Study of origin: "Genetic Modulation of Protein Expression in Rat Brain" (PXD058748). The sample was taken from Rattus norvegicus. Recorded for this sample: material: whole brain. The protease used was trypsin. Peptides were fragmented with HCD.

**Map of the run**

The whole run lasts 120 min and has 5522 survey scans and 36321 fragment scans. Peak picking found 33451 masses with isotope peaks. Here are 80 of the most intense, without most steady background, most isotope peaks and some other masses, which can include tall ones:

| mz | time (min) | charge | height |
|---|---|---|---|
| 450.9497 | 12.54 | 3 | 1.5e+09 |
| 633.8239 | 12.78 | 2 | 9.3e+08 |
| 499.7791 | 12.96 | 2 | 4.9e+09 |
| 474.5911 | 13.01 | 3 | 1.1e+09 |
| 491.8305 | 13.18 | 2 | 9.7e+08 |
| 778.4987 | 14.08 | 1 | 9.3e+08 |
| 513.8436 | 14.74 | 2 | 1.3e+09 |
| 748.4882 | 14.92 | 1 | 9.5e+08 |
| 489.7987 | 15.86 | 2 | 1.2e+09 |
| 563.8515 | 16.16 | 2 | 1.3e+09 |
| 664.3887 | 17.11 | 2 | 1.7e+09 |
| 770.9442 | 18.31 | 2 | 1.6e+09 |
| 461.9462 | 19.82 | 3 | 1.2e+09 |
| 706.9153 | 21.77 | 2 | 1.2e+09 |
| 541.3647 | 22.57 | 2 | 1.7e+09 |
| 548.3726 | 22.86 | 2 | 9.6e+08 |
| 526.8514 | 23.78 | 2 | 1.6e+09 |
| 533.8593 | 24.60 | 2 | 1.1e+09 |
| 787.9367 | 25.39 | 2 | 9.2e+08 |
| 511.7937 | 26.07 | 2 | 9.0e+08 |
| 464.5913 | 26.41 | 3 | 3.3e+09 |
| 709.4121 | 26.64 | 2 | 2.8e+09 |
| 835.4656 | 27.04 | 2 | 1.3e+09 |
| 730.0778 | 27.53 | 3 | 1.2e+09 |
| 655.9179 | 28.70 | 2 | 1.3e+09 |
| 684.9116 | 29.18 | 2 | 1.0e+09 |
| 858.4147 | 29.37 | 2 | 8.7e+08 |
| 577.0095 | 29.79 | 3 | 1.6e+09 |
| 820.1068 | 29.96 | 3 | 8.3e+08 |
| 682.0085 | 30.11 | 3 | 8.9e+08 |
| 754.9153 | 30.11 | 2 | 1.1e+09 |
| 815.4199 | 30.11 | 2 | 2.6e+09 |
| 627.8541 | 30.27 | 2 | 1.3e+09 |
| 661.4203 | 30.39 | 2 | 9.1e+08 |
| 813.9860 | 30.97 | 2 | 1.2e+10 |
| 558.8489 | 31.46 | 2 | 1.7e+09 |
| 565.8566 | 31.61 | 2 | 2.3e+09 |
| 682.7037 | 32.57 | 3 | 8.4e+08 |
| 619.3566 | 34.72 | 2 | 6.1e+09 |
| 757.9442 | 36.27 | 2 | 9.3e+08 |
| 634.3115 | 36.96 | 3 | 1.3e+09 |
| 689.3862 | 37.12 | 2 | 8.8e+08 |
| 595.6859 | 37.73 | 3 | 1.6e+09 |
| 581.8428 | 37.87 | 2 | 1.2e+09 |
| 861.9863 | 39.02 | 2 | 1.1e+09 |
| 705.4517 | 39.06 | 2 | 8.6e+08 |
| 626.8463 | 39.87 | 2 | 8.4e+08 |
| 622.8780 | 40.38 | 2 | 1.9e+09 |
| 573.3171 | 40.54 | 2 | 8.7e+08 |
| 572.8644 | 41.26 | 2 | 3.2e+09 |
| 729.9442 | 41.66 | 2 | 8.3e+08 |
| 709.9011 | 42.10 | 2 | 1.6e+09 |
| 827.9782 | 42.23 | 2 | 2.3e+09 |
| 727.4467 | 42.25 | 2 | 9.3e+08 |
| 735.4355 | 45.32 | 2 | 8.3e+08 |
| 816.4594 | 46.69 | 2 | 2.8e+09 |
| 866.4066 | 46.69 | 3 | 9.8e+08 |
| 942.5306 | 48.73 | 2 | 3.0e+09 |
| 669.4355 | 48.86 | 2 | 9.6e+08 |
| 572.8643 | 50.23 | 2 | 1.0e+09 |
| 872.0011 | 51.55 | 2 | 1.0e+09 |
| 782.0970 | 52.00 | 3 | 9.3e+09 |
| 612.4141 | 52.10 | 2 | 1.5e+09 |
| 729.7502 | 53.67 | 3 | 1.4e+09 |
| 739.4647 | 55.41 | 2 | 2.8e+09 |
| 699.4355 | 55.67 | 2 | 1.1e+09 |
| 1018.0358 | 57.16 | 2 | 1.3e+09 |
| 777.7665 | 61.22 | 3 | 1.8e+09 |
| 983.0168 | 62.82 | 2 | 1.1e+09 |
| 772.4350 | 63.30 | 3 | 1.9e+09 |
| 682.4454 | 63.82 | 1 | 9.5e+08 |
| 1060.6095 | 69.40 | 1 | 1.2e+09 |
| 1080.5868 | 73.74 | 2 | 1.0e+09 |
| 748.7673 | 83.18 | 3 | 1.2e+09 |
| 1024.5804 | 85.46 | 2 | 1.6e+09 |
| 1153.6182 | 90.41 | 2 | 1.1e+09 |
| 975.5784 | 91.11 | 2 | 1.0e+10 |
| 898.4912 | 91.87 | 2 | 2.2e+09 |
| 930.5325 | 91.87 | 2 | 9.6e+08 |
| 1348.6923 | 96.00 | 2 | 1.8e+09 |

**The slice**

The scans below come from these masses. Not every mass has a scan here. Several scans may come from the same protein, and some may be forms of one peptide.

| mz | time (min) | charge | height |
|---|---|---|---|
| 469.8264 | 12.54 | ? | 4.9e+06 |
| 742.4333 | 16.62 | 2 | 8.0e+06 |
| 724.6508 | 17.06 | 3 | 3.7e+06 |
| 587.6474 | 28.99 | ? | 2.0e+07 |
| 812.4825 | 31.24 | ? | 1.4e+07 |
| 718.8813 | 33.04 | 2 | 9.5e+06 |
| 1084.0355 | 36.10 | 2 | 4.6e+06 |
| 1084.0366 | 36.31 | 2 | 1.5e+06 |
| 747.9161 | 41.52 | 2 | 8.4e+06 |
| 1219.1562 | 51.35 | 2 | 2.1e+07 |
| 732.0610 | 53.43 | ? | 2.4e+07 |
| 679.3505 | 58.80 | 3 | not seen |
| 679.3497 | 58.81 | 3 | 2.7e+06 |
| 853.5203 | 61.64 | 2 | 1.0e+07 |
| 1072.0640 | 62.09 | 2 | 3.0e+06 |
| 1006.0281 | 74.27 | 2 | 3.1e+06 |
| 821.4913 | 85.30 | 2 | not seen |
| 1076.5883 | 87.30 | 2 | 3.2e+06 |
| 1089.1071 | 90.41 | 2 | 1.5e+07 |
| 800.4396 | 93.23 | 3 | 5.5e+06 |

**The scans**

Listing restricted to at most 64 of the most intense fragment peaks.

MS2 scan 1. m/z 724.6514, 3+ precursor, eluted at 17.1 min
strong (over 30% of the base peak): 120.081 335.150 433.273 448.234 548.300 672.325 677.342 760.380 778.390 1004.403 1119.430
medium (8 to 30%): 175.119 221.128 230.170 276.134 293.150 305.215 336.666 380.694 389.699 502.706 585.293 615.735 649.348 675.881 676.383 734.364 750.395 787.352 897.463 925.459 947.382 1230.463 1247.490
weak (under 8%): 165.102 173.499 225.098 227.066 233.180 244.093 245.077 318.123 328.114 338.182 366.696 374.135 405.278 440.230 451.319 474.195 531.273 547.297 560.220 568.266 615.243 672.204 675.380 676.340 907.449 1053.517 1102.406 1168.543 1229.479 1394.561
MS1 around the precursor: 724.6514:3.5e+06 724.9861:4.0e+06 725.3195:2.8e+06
Ion assignments: 175.119 y1, 335.150 y2, 448.234 y3, 585.293 y4, 293.150 y4^2, 672.325 y5, 336.666 y5^2, 787.352 y6, 947.382 y7, 474.195 y7^2, 1004.403 y8, 502.706 y8^2, 1119.430 y9, 560.220 y9^2, 1247.490 y10, 1394.561 y11, 433.273 b1, 548.300 b2, 677.342 b3, 778.390 b4, 925.459 b5, 1053.517 b6, 1168.543 b7, 318.123 y2-NH3, 568.266 y4-NH3, 1102.406 y9-NH3, 1229.479 y10-H2O, 1230.463 y10-NH3, 615.243 y10-H2O^2, 615.735 y10-NH3^2, 531.273 b2-NH3, 760.380 b4-H2O, 907.449 b5-H2O, 405.278 a1, 649.348 a3, 750.395 a4, 897.463 a5, 225.098 internal SH, 227.066 internal DE-H2O, 244.093 internal QD, 245.077 internal DE, 276.134 internal FQ, 338.182 internal SHL, 120.081 imm(F), 305.215 intact tag
Peptide call: [TMTpro]-QDETFQDGC[Carbamidomethyl]DSHLC[Carbamidomethyl]R
Probability correct: 0.99

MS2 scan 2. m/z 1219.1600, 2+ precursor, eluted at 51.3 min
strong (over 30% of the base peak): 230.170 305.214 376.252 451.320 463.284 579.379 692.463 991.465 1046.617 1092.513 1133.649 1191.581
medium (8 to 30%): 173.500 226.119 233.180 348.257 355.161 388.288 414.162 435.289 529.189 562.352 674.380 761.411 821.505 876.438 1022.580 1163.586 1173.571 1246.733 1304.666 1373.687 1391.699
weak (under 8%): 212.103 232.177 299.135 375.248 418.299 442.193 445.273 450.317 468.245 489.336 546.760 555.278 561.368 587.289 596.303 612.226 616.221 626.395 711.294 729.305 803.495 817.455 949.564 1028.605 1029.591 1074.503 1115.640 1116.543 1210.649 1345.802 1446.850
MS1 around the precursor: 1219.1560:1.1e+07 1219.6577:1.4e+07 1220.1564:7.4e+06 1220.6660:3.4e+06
Ion assignments: 451.320 y1, 579.379 y2, 692.463 y3, 821.505 y4, 949.564 y5, 1046.617 y6, 1133.649 y7, 1246.733 y8, 1345.802 y9, 1446.850 y10, 376.252 b1, 463.284 b2, 674.380 b4, 761.411 b5, 876.438 b6, 991.465 b7, 1092.513 b8, 1191.581 b9, 1304.666 b10, 1391.699 b11, 561.368 y2-H2O, 562.352 y2-NH3, 803.495 y4-H2O, 1028.605 y6-H2O, 1029.591 y6-NH3, 1115.640 y7-H2O, 445.273 b2-H2O, 1074.503 b8-H2O, 1173.571 b9-H2O, 1373.687 b11-H2O, 348.257 a1, 435.289 a2, 1163.586 a9, 1210.649 precursor-NH3^2, 212.103 internal PN, 226.119 internal PQ, 299.135 internal SPN, 355.161 internal PQE, 414.162 internal PNSD, 442.193 internal SPQE, 468.245 internal PQEL, 529.189 internal PNSDD, 596.303 internal PQELQ, 305.214 intact tag
Peptide call: [TMTpro]-ASPNSDDTVLSPQELQK[TMTpro]
Probability correct: 0.99

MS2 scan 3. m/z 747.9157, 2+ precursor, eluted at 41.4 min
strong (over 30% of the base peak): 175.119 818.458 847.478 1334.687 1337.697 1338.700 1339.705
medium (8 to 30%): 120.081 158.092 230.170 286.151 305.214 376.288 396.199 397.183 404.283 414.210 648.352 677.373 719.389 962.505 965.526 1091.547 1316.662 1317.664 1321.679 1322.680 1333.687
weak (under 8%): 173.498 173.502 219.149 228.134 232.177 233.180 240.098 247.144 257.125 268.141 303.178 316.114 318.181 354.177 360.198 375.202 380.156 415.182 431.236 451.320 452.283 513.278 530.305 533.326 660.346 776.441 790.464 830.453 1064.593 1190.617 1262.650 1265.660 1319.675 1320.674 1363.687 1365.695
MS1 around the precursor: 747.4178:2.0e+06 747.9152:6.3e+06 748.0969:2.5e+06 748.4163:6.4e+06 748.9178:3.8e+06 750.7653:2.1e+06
Ion assignments: 175.119 y1, 303.178 y2, 431.236 y3, 530.305 y4, 677.373 y5, 776.441 y6, 847.478 y7, 962.505 y8, 1091.547 y9, 404.283 b1, 533.326 b2, 648.352 b3, 719.389 b4, 818.458 b5, 965.526 b6, 1064.593 b7, 158.092 y1-NH3, 286.151 y2-NH3, 414.210 y3-NH3, 513.278 y4-NH3, 660.346 y5-NH3, 830.453 y7-NH3, 376.288 a1, 790.464 a5, 219.149 internal VF-CO, 228.134 internal VQ, 247.144 internal VF, 257.125 internal QQ, 316.114 internal EDA, 318.181 internal AVF, 375.202 internal FVQ, 415.182 internal EDAV, 120.081 imm(F), 305.214 intact tag
Peptide call: [TMTpro]-VEDAVFVQQR
Probability correct: 0.99

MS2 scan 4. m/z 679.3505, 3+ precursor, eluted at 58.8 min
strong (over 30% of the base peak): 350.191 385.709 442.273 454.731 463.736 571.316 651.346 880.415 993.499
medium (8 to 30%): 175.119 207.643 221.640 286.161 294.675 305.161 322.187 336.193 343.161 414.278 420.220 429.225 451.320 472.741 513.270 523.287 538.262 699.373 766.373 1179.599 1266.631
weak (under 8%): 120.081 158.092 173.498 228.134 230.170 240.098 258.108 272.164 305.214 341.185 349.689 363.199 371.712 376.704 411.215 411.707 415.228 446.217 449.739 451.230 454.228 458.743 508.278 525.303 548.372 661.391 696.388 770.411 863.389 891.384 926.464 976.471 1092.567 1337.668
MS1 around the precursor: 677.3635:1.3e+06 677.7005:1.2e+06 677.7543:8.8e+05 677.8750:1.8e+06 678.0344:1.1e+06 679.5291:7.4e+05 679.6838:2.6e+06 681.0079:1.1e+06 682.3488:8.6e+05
Ion assignments: 175.119 y1, 322.187 y2, 451.230 y3, 538.262 y4, 651.346 y5, 766.373 y6, 880.415 y7, 993.499 y8, 1092.567 y9, 1179.599 y10, 1266.631 y11, 1337.668 y12, 442.273 b1, 221.640 b1^2, 571.316 b2, 286.161 b2^2, 699.373 b3, 350.191 b3^2, 770.411 b4, 385.709 b4^2, 429.225 b5^2, 472.741 b6^2, 158.092 y1-NH3, 305.161 y2-NH3, 863.389 y7-NH3, 976.471 y8-NH3, 341.185 b3-H2O^2, 376.704 b4-H2O^2, 420.220 b5-H2O^2, 926.464 b6-H2O, 463.736 b6-H2O^2, 513.270 b7-H2O^2, 414.278 a1, 228.134 internal LN, 240.098 internal EQ-H2O, 258.108 internal EQ, 343.161 internal LND, 120.081 imm(F), 305.214 intact tag
Peptide call: [TMTpro]-HEQASSVLNDISEFR
Probability correct: 0.99

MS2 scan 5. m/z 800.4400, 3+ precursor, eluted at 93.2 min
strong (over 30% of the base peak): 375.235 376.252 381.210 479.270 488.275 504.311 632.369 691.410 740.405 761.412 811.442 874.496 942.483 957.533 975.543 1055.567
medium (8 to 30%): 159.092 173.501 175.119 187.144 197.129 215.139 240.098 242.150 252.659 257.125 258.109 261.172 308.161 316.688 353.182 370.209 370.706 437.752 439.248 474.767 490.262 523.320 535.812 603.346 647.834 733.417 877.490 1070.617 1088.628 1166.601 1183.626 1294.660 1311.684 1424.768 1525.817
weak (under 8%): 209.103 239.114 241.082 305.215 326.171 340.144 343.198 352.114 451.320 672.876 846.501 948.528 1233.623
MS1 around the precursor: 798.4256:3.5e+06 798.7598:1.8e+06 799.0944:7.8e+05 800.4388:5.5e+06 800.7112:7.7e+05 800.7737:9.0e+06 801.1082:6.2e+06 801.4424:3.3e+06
Ion assignments: 175.119 y1, 375.235 y3, 490.262 y4, 603.346 y5, 740.405 y6, 370.706 y6^2, 811.442 y7, 942.483 y8, 1055.567 y9, 1183.626 y10, 1311.684 y11, 1424.768 y12, 1525.817 y13, 376.252 b1, 504.311 b2, 632.369 b3, 761.412 b4, 874.496 b5, 975.543 b6, 1088.628 b7, 1166.601 y10-NH3, 1294.660 y11-NH3, 647.834 y11-NH3^2, 957.533 b6-H2O, 1070.617 b7-H2O, 733.417 a4, 846.501 a5, 187.144 internal IT-CO, 197.129 internal IT-H2O, 209.103 internal AH, 215.139 internal IT, 240.098 internal QE-H2O, 242.150 internal IQ, 257.125 internal QQ, 258.109 internal QE, 340.144 internal MAH, 343.198 internal TIQ, 370.209 internal IQQ, 305.215 intact tag
Peptide call: [TMTpro]-AQQEITIQQLMAHLDSIR
Probability correct: 0.99

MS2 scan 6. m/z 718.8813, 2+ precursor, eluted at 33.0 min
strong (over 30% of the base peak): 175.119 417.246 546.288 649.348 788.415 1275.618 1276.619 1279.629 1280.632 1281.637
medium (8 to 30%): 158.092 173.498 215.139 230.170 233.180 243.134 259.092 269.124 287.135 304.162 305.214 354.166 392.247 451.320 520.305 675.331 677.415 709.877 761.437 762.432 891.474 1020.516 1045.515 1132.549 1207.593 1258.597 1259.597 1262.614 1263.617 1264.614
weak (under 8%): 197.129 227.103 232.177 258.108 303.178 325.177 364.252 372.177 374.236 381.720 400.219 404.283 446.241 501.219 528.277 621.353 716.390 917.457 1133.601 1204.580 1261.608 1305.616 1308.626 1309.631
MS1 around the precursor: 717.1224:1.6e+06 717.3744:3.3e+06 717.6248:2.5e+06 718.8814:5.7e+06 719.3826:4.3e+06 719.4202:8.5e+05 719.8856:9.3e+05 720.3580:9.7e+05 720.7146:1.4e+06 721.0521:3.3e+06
Ion assignments: 175.119 y1, 304.162 y2, 417.246 y3, 546.288 y4, 675.331 y5, 788.415 y6, 917.457 y7, 1045.515 y8, 392.247 b1, 520.305 b2, 649.348 b3, 762.432 b4, 891.474 b5, 1020.516 b6, 1133.601 b7, 158.092 y1-NH3, 287.135 y2-NH3, 400.219 y3-NH3, 528.277 y4-H2O, 364.252 a1, 621.353 a3, 709.877 precursor-H2O^2, 215.139 internal EI-CO, 243.134 internal EI, 258.108 internal QE, 259.092 internal EE, 354.166 internal EIE-H2O, 372.177 internal EIE, 501.219 internal EIEE, 305.214 intact tag
Peptide call: [TMTpro]-SQEIEELER
Probability correct: 0.99

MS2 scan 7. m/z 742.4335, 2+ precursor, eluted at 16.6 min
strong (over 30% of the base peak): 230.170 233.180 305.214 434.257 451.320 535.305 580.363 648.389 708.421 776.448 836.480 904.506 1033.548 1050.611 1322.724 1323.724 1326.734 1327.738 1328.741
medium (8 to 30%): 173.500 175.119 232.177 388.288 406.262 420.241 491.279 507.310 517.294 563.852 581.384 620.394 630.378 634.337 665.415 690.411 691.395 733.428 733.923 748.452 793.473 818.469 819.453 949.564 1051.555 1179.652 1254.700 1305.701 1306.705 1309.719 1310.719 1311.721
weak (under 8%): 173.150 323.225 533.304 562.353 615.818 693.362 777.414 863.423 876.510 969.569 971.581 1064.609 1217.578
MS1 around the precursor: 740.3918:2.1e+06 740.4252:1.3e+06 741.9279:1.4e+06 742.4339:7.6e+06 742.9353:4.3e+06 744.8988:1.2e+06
Ion assignments: 451.320 y1, 580.363 y2, 708.421 y3, 836.480 y4, 949.564 y5, 1050.611 y6, 434.257 b1, 535.305 b2, 648.389 b3, 776.448 b4, 904.506 b5, 1033.548 b6, 562.353 y2-H2O, 690.411 y3-H2O, 691.395 y3-NH3, 818.469 y4-H2O, 819.453 y4-NH3, 517.294 b2-H2O, 630.378 b3-H2O, 406.262 a1, 507.310 a2, 620.394 a3, 748.452 a4, 876.510 a5, 733.428 precursor-H2O^2, 733.923 precursor-NH3^2, 305.214 intact tag
Peptide call: [TMTpro]-ETIQQEK[TMTpro]
Probability correct: 0.99

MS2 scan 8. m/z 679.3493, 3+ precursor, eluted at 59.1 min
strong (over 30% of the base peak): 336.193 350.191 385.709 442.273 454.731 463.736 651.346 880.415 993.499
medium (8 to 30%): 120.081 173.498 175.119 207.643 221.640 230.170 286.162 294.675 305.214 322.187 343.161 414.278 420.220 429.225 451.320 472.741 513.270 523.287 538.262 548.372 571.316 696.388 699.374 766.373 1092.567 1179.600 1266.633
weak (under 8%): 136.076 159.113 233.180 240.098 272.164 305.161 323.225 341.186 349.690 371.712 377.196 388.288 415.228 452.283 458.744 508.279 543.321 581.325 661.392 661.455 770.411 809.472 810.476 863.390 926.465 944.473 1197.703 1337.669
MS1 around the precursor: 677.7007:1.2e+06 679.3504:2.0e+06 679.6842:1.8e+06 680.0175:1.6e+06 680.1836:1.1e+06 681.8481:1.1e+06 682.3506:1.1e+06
Same precursor as scan 4 and at about the same time. The peaks in common include that scan's y5, y6, y7, y8, y9, y10, y11 and y12.
Ion assignments: 175.119 y1, 322.187 y2, 538.262 y4, 651.346 y5, 766.373 y6, 880.415 y7, 993.499 y8, 1092.567 y9, 1179.600 y10, 1266.633 y11, 1337.669 y12, 442.273 b1, 221.640 b1^2, 571.316 b2, 286.162 b2^2, 699.374 b3, 350.191 b3^2, 770.411 b4, 385.709 b4^2, 429.225 b5^2, 944.473 b6, 472.741 b6^2, 305.161 y2-NH3, 863.390 y7-NH3, 341.186 b3-H2O^2, 377.196 b4-NH3^2, 420.220 b5-H2O^2, 926.465 b6-H2O, 463.736 b6-H2O^2, 513.270 b7-H2O^2, 414.278 a1, 543.321 a2, 343.161 internal LND, 120.081 imm(F), 305.214 intact tag
Peptide call: [TMTpro]-HEQASSVLNDISEFR
Probability correct: 0.99

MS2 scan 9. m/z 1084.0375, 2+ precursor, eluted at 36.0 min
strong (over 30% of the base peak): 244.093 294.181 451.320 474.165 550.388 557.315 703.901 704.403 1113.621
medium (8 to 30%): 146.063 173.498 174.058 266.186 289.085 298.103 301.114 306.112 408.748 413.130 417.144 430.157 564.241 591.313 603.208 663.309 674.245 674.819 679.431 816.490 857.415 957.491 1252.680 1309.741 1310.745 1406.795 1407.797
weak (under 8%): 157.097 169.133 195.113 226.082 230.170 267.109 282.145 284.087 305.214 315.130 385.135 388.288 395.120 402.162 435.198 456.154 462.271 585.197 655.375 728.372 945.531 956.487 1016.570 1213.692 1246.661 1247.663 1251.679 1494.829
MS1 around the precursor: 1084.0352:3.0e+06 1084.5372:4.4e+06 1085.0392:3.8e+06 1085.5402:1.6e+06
Ion assignments: 451.320 y1, 550.388 y2, 679.431 y3, 816.490 y4, 945.531 y5, 1016.570 y6, 1113.621 y7, 1309.741 y9, 655.375 y9^2, 1406.795 y10, 703.901 y10^2, 174.058 b1, 289.085 b2, 417.144 b3, 474.165 b4, 603.208 b5, 674.245 b6, 456.154 b4-H2O, 585.197 b5-H2O, 146.063 a1, 195.113 internal PP, 244.093 internal DQ, 267.109 internal EH, 282.145 internal SPP, 294.181 internal PPV, 301.114 internal DQG, 315.130 internal QGE, 430.157 internal DQGE, 435.198 internal PAEH, 462.271 internal PPVPA, 564.241 internal PAEHE, 591.313 internal PPVPAE, 663.309 internal PAEHEV, 305.214 intact tag, 704.403 y10^2 M+1, 1407.797 y10 M+1
Peptide call: [Acetyl]-MDQGEASPPVPAEHEVK[TMTpro]
Probability correct: 0.99

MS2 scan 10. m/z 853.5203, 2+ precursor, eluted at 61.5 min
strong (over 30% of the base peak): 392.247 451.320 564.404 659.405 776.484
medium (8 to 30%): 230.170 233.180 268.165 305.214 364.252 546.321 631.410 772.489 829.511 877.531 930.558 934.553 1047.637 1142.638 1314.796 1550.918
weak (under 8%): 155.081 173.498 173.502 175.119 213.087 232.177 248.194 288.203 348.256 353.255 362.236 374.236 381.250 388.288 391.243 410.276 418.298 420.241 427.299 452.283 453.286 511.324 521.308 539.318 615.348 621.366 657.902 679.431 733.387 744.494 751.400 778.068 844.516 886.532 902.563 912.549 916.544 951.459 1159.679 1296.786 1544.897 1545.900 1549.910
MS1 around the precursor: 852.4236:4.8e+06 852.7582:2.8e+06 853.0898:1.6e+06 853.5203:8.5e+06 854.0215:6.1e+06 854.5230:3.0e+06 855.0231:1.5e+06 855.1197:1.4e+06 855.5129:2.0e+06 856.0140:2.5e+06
Ion assignments: 451.320 y1, 564.404 y2, 679.431 y3, 776.484 y4, 877.531 y5, 934.553 y6, 1047.637 y7, 1314.796 y10, 657.902 y10^2, 392.247 b1, 546.321 b3, 659.405 b4, 772.489 b5, 829.511 b6, 930.558 b7, 1142.638 b9, 916.544 y6-H2O, 1296.786 y10-H2O, 912.549 b7-H2O, 364.252 a1, 631.410 a4, 744.494 a5, 902.563 a7, 844.516 precursor-H2O^2, 155.081 internal PG, 213.087 internal PD, 268.165 internal PGL, 381.250 internal PGLL, 539.318 internal PGLLGT, 305.214 intact tag
Peptide call: [TMTpro]-SPGLLGTPDLK[TMTpro]
Probability correct: 0.99

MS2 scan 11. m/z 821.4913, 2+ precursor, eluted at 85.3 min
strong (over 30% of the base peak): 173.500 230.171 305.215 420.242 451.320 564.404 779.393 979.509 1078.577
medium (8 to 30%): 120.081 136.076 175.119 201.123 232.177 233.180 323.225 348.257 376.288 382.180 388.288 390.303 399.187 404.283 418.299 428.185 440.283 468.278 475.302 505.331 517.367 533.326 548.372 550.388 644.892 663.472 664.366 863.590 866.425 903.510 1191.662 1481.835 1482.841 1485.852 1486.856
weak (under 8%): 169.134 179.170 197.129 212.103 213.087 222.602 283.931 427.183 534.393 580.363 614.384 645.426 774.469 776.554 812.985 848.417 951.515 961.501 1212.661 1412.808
Ion assignments: 451.320 y1, 564.404 y2, 663.472 y3, 776.554 y4, 863.590 y5, 420.242 b1, 533.326 b2, 664.366 b3, 779.393 b4, 866.425 b5, 979.509 b6, 1078.577 b7, 1191.662 b8, 848.417 b5-H2O, 961.501 b6-H2O, 505.331 a2, 951.515 a6, 812.985 precursor-NH3^2, 201.123 internal SL, 305.215 intact tag
Peptide call: [TMTpro]-DIMDSLVLK[TMTpro]
Probability correct: 0.99

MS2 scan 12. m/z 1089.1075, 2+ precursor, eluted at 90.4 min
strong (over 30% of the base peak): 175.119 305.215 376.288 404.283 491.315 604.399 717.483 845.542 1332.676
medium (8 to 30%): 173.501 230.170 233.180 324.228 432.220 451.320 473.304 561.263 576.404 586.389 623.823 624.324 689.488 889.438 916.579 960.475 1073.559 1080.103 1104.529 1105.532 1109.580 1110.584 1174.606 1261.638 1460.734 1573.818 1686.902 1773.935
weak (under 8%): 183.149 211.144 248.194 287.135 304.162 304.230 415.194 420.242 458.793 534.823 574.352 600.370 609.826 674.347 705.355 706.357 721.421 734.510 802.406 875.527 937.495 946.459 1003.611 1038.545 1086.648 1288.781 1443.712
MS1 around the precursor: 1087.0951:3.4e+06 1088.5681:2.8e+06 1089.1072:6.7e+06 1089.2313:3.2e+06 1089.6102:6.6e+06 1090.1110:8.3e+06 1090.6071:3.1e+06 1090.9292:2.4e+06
Ion assignments: 175.119 y1, 304.162 y2, 432.220 y3, 561.263 y4, 674.347 y5, 802.406 y6, 889.438 y7, 960.475 y8, 1073.559 y9, 1174.606 y10, 1261.638 y11, 1332.676 y12, 1460.734 y13, 1573.818 y14, 1686.902 y15, 1773.935 y16, 404.283 b1, 491.315 b2, 604.399 b3, 717.483 b4, 845.542 b5, 916.579 b6, 1003.611 b7, 1288.781 b10, 287.135 y2-NH3, 415.194 y3-NH3, 1443.712 y13-NH3, 473.304 b2-H2O, 586.389 b3-H2O, 1086.648 b8-H2O, 376.288 a1, 576.404 a3, 689.488 a4, 1080.103 precursor-H2O^2, 305.215 intact tag
Peptide call: [TMTpro]-VSLLQASTLASQLEQER
Probability correct: 0.99

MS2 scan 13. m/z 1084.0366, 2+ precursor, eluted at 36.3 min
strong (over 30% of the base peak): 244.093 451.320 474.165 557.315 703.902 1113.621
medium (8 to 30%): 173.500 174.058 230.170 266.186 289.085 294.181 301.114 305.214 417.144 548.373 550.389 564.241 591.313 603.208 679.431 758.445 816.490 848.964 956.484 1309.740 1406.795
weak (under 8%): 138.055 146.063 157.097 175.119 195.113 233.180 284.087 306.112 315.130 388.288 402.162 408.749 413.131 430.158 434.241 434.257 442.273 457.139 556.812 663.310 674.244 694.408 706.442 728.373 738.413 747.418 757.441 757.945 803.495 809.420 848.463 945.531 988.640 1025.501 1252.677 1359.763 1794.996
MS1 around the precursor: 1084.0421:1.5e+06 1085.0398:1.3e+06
The same precursor as scan 9 and at about the same time. Shared peaks include scan 9's y2, y3, y4, y5, y7, y9, y10 and y10^2.
Ion assignments: 451.320 y1, 550.389 y2, 679.431 y3, 816.490 y4, 945.531 y5, 1113.621 y7, 1309.740 y9, 1406.795 y10, 703.902 y10^2, 747.418 y11^2, 174.058 b1, 289.085 b2, 417.144 b3, 474.165 b4, 603.208 b5, 674.244 b6, 738.413 y11-H2O^2, 457.139 b4-NH3, 146.063 a1, 195.113 internal PP, 244.093 internal DQ, 294.181 internal PPV, 301.114 internal DQG, 315.130 internal QGE, 430.158 internal DQGE, 564.241 internal PAEHE, 591.313 internal PPVPAE, 663.310 internal PAEHEV, 305.214 intact tag
Peptide call: [Acetyl]-MDQGEASPPVPAEHEVK[TMTpro]
Probability correct: 0.99

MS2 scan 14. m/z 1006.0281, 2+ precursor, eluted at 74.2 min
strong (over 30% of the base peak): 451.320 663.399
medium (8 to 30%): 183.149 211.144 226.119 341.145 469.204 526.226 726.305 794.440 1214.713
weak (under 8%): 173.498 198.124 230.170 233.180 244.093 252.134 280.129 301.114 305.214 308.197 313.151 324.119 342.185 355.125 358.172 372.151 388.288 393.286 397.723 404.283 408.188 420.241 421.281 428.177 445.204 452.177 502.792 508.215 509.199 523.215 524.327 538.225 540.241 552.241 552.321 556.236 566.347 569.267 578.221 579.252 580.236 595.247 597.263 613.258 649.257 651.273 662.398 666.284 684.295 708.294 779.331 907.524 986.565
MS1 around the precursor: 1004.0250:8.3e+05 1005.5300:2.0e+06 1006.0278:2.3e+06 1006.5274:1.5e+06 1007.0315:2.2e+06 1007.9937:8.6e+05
Ion assignments: 451.320 y1, 566.347 y2, 663.399 y3, 794.440 y4, 907.524 y5, 1214.713 y8, 726.305 b7, 986.565 y6-H2O, 280.129 b3-H2O, 408.188 b4-H2O, 523.215 b5-H2O, 651.273 b6-H2O, 708.294 b7-H2O, 779.331 b8-H2O, 183.149 internal PL-CO, 198.124 internal PQ-CO, 211.144 internal PL, 226.119 internal PQ, 244.093 internal QD, 301.114 internal DQG, 308.197 internal PLP, 313.151 internal SPQ, 341.145 internal PQD, 342.185 internal PLM, 372.151 internal QDQ, 421.281 internal PLPL, 428.177 internal SPQD, 469.204 internal PQDQ, 526.226 internal PQDQG, 552.321 internal PLPLM, 597.263 internal PQDQGA, 305.214 intact tag
Peptide call: [Acetyl]-ASPQDQGAPLPLMPDK[TMTpro]
Probability correct: 0.90

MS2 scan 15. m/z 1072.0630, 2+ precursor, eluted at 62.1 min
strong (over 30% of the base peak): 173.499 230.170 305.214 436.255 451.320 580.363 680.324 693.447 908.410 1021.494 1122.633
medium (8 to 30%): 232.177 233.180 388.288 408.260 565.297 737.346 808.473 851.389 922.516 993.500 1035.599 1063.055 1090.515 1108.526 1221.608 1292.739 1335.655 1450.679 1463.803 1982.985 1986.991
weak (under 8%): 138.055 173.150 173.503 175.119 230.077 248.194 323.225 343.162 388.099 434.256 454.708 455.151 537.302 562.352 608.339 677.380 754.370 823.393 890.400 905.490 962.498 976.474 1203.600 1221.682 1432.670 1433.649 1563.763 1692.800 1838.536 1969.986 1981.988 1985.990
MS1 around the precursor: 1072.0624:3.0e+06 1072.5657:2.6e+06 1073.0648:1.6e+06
Ion assignments: 451.320 y1, 580.363 y2, 693.447 y3, 808.473 y4, 922.516 y5, 1035.599 y6, 1122.633 y7, 1292.739 y9, 1463.803 y11, 436.255 b1, 565.297 b2, 680.324 b3, 737.346 b4, 851.389 b5, 908.410 b6, 1021.494 b7, 1108.526 b8, 1221.608 b9, 1335.655 b10, 1450.679 b11, 1563.763 b12, 1692.800 b13, 562.352 y2-H2O, 905.490 y5-NH3, 890.400 b6-H2O, 1090.515 b8-H2O, 1203.600 b9-H2O, 1432.670 b11-H2O, 1433.649 b11-NH3, 408.260 a1, 537.302 a2, 823.393 a5, 993.500 a7, 1063.055 precursor-H2O^2, 230.077 internal ND, 343.162 internal LND, 305.214 intact tag
Peptide call: [TMTpro]-MEDGNGISLNDIEK[TMTpro]
Probability correct: 0.99

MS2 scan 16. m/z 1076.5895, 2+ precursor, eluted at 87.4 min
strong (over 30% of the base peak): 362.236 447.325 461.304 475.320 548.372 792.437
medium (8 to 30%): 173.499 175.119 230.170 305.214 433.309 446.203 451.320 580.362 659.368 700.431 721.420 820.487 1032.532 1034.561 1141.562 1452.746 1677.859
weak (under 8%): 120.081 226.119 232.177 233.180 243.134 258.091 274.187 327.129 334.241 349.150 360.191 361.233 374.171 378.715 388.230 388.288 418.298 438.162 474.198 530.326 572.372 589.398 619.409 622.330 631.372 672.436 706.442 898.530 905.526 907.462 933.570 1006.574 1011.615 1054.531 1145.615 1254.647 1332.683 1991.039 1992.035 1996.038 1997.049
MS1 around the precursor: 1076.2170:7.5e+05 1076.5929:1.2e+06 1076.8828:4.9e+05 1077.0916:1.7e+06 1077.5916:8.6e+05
Ion assignments: 175.119 y1, 274.187 y2, 388.230 y3, 622.330 y5, 792.437 y7, 907.462 y8, 1054.531 y9, 1141.562 y10, 1254.647 y11, 1452.746 y13, 1677.859 y15, 362.236 b1, 475.320 b2, 572.372 b3, 700.431 b4, 898.530 b6, 1011.615 b7, 334.241 a1, 447.325 a2, 672.436 a4, 226.119 internal PQ, 349.150 internal YAN, 120.081 imm(F), 305.214 intact tag
Peptide call: [TMTpro]-GLPQPTISFDGIYANVR
Probability correct: 0.99

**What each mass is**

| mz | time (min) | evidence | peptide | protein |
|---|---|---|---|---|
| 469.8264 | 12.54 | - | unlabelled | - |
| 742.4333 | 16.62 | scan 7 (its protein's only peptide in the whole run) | [TMTpro]-ETIQQEK[TMTpro] | Tmsb15b2 (rests on one peptide) |
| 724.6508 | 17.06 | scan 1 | [TMTpro]-QDETFQDGC[Carbamidomethyl]DSHLC[Carbamidomethyl]R | Vwf |
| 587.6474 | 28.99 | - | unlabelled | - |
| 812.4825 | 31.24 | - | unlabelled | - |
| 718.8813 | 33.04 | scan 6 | [TMTpro]-SQEIEELER | Ctif |
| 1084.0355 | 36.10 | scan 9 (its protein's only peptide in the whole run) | [Acetyl]-MDQGEASPPVPAEHEVK[TMTpro] | Arhgef10 (rests on one peptide) |
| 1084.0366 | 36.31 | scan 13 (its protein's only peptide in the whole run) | [Acetyl]-MDQGEASPPVPAEHEVK[TMTpro] | Arhgef10 (rests on one peptide) |
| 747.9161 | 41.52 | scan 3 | [TMTpro]-VEDAVFVQQR | Vwf |
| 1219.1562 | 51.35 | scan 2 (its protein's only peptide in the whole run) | [TMTpro]-ASPNSDDTVLSPQELQK[TMTpro] | Armcx3 (rests on one peptide) |
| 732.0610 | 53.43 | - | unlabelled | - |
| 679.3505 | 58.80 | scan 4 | [TMTpro]-HEQASSVLNDISEFR | Thoc2 |
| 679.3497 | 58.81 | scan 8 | [TMTpro]-HEQASSVLNDISEFR | Thoc2 |
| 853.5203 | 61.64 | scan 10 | [TMTpro]-SPGLLGTPDLK[TMTpro] | Mprip |
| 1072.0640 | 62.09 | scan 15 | [TMTpro]-MEDGNGISLNDIEK[TMTpro] | Ctif |
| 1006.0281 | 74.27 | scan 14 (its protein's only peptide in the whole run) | [Acetyl]-ASPQDQGAPLPLMPDK[TMTpro] | Araf (rests on one peptide) |
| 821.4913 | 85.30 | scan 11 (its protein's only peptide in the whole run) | [TMTpro]-DIMDSLVLK[TMTpro] | Lrrc47 (rests on one peptide) |
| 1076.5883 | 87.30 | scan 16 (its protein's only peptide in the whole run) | [TMTpro]-GLPQPTISFDGIYANVR | Atxn2 (rests on one peptide) |
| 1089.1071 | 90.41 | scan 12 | [TMTpro]-VSLLQASTLASQLEQER | Mprip |
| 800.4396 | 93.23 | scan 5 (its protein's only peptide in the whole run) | [TMTpro]-AQQEITIQQLMAHLDSIR | Ccdc90b (rests on one peptide) |

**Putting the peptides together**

- Scans 1 and 3: 2 peptides of von Willebrand factor (Vwf, F1M957). These scans cover residues 2535-2544 and 2662-2676 of its 2812 residues.
- Scans 6 and 15: 2 peptides of Cap binding complex dependent translation initiation factor (Ctif, D3ZD47). These scans cover residues 18-26 and 150-163 of its 623 residues.
- Scans 10 and 12: 2 peptides of Myosin phosphatase Rho interacting protein (Mprip, A0A0G2JUR5). These scans cover residues 740-750 and 1434-1450 of its 2428 residues.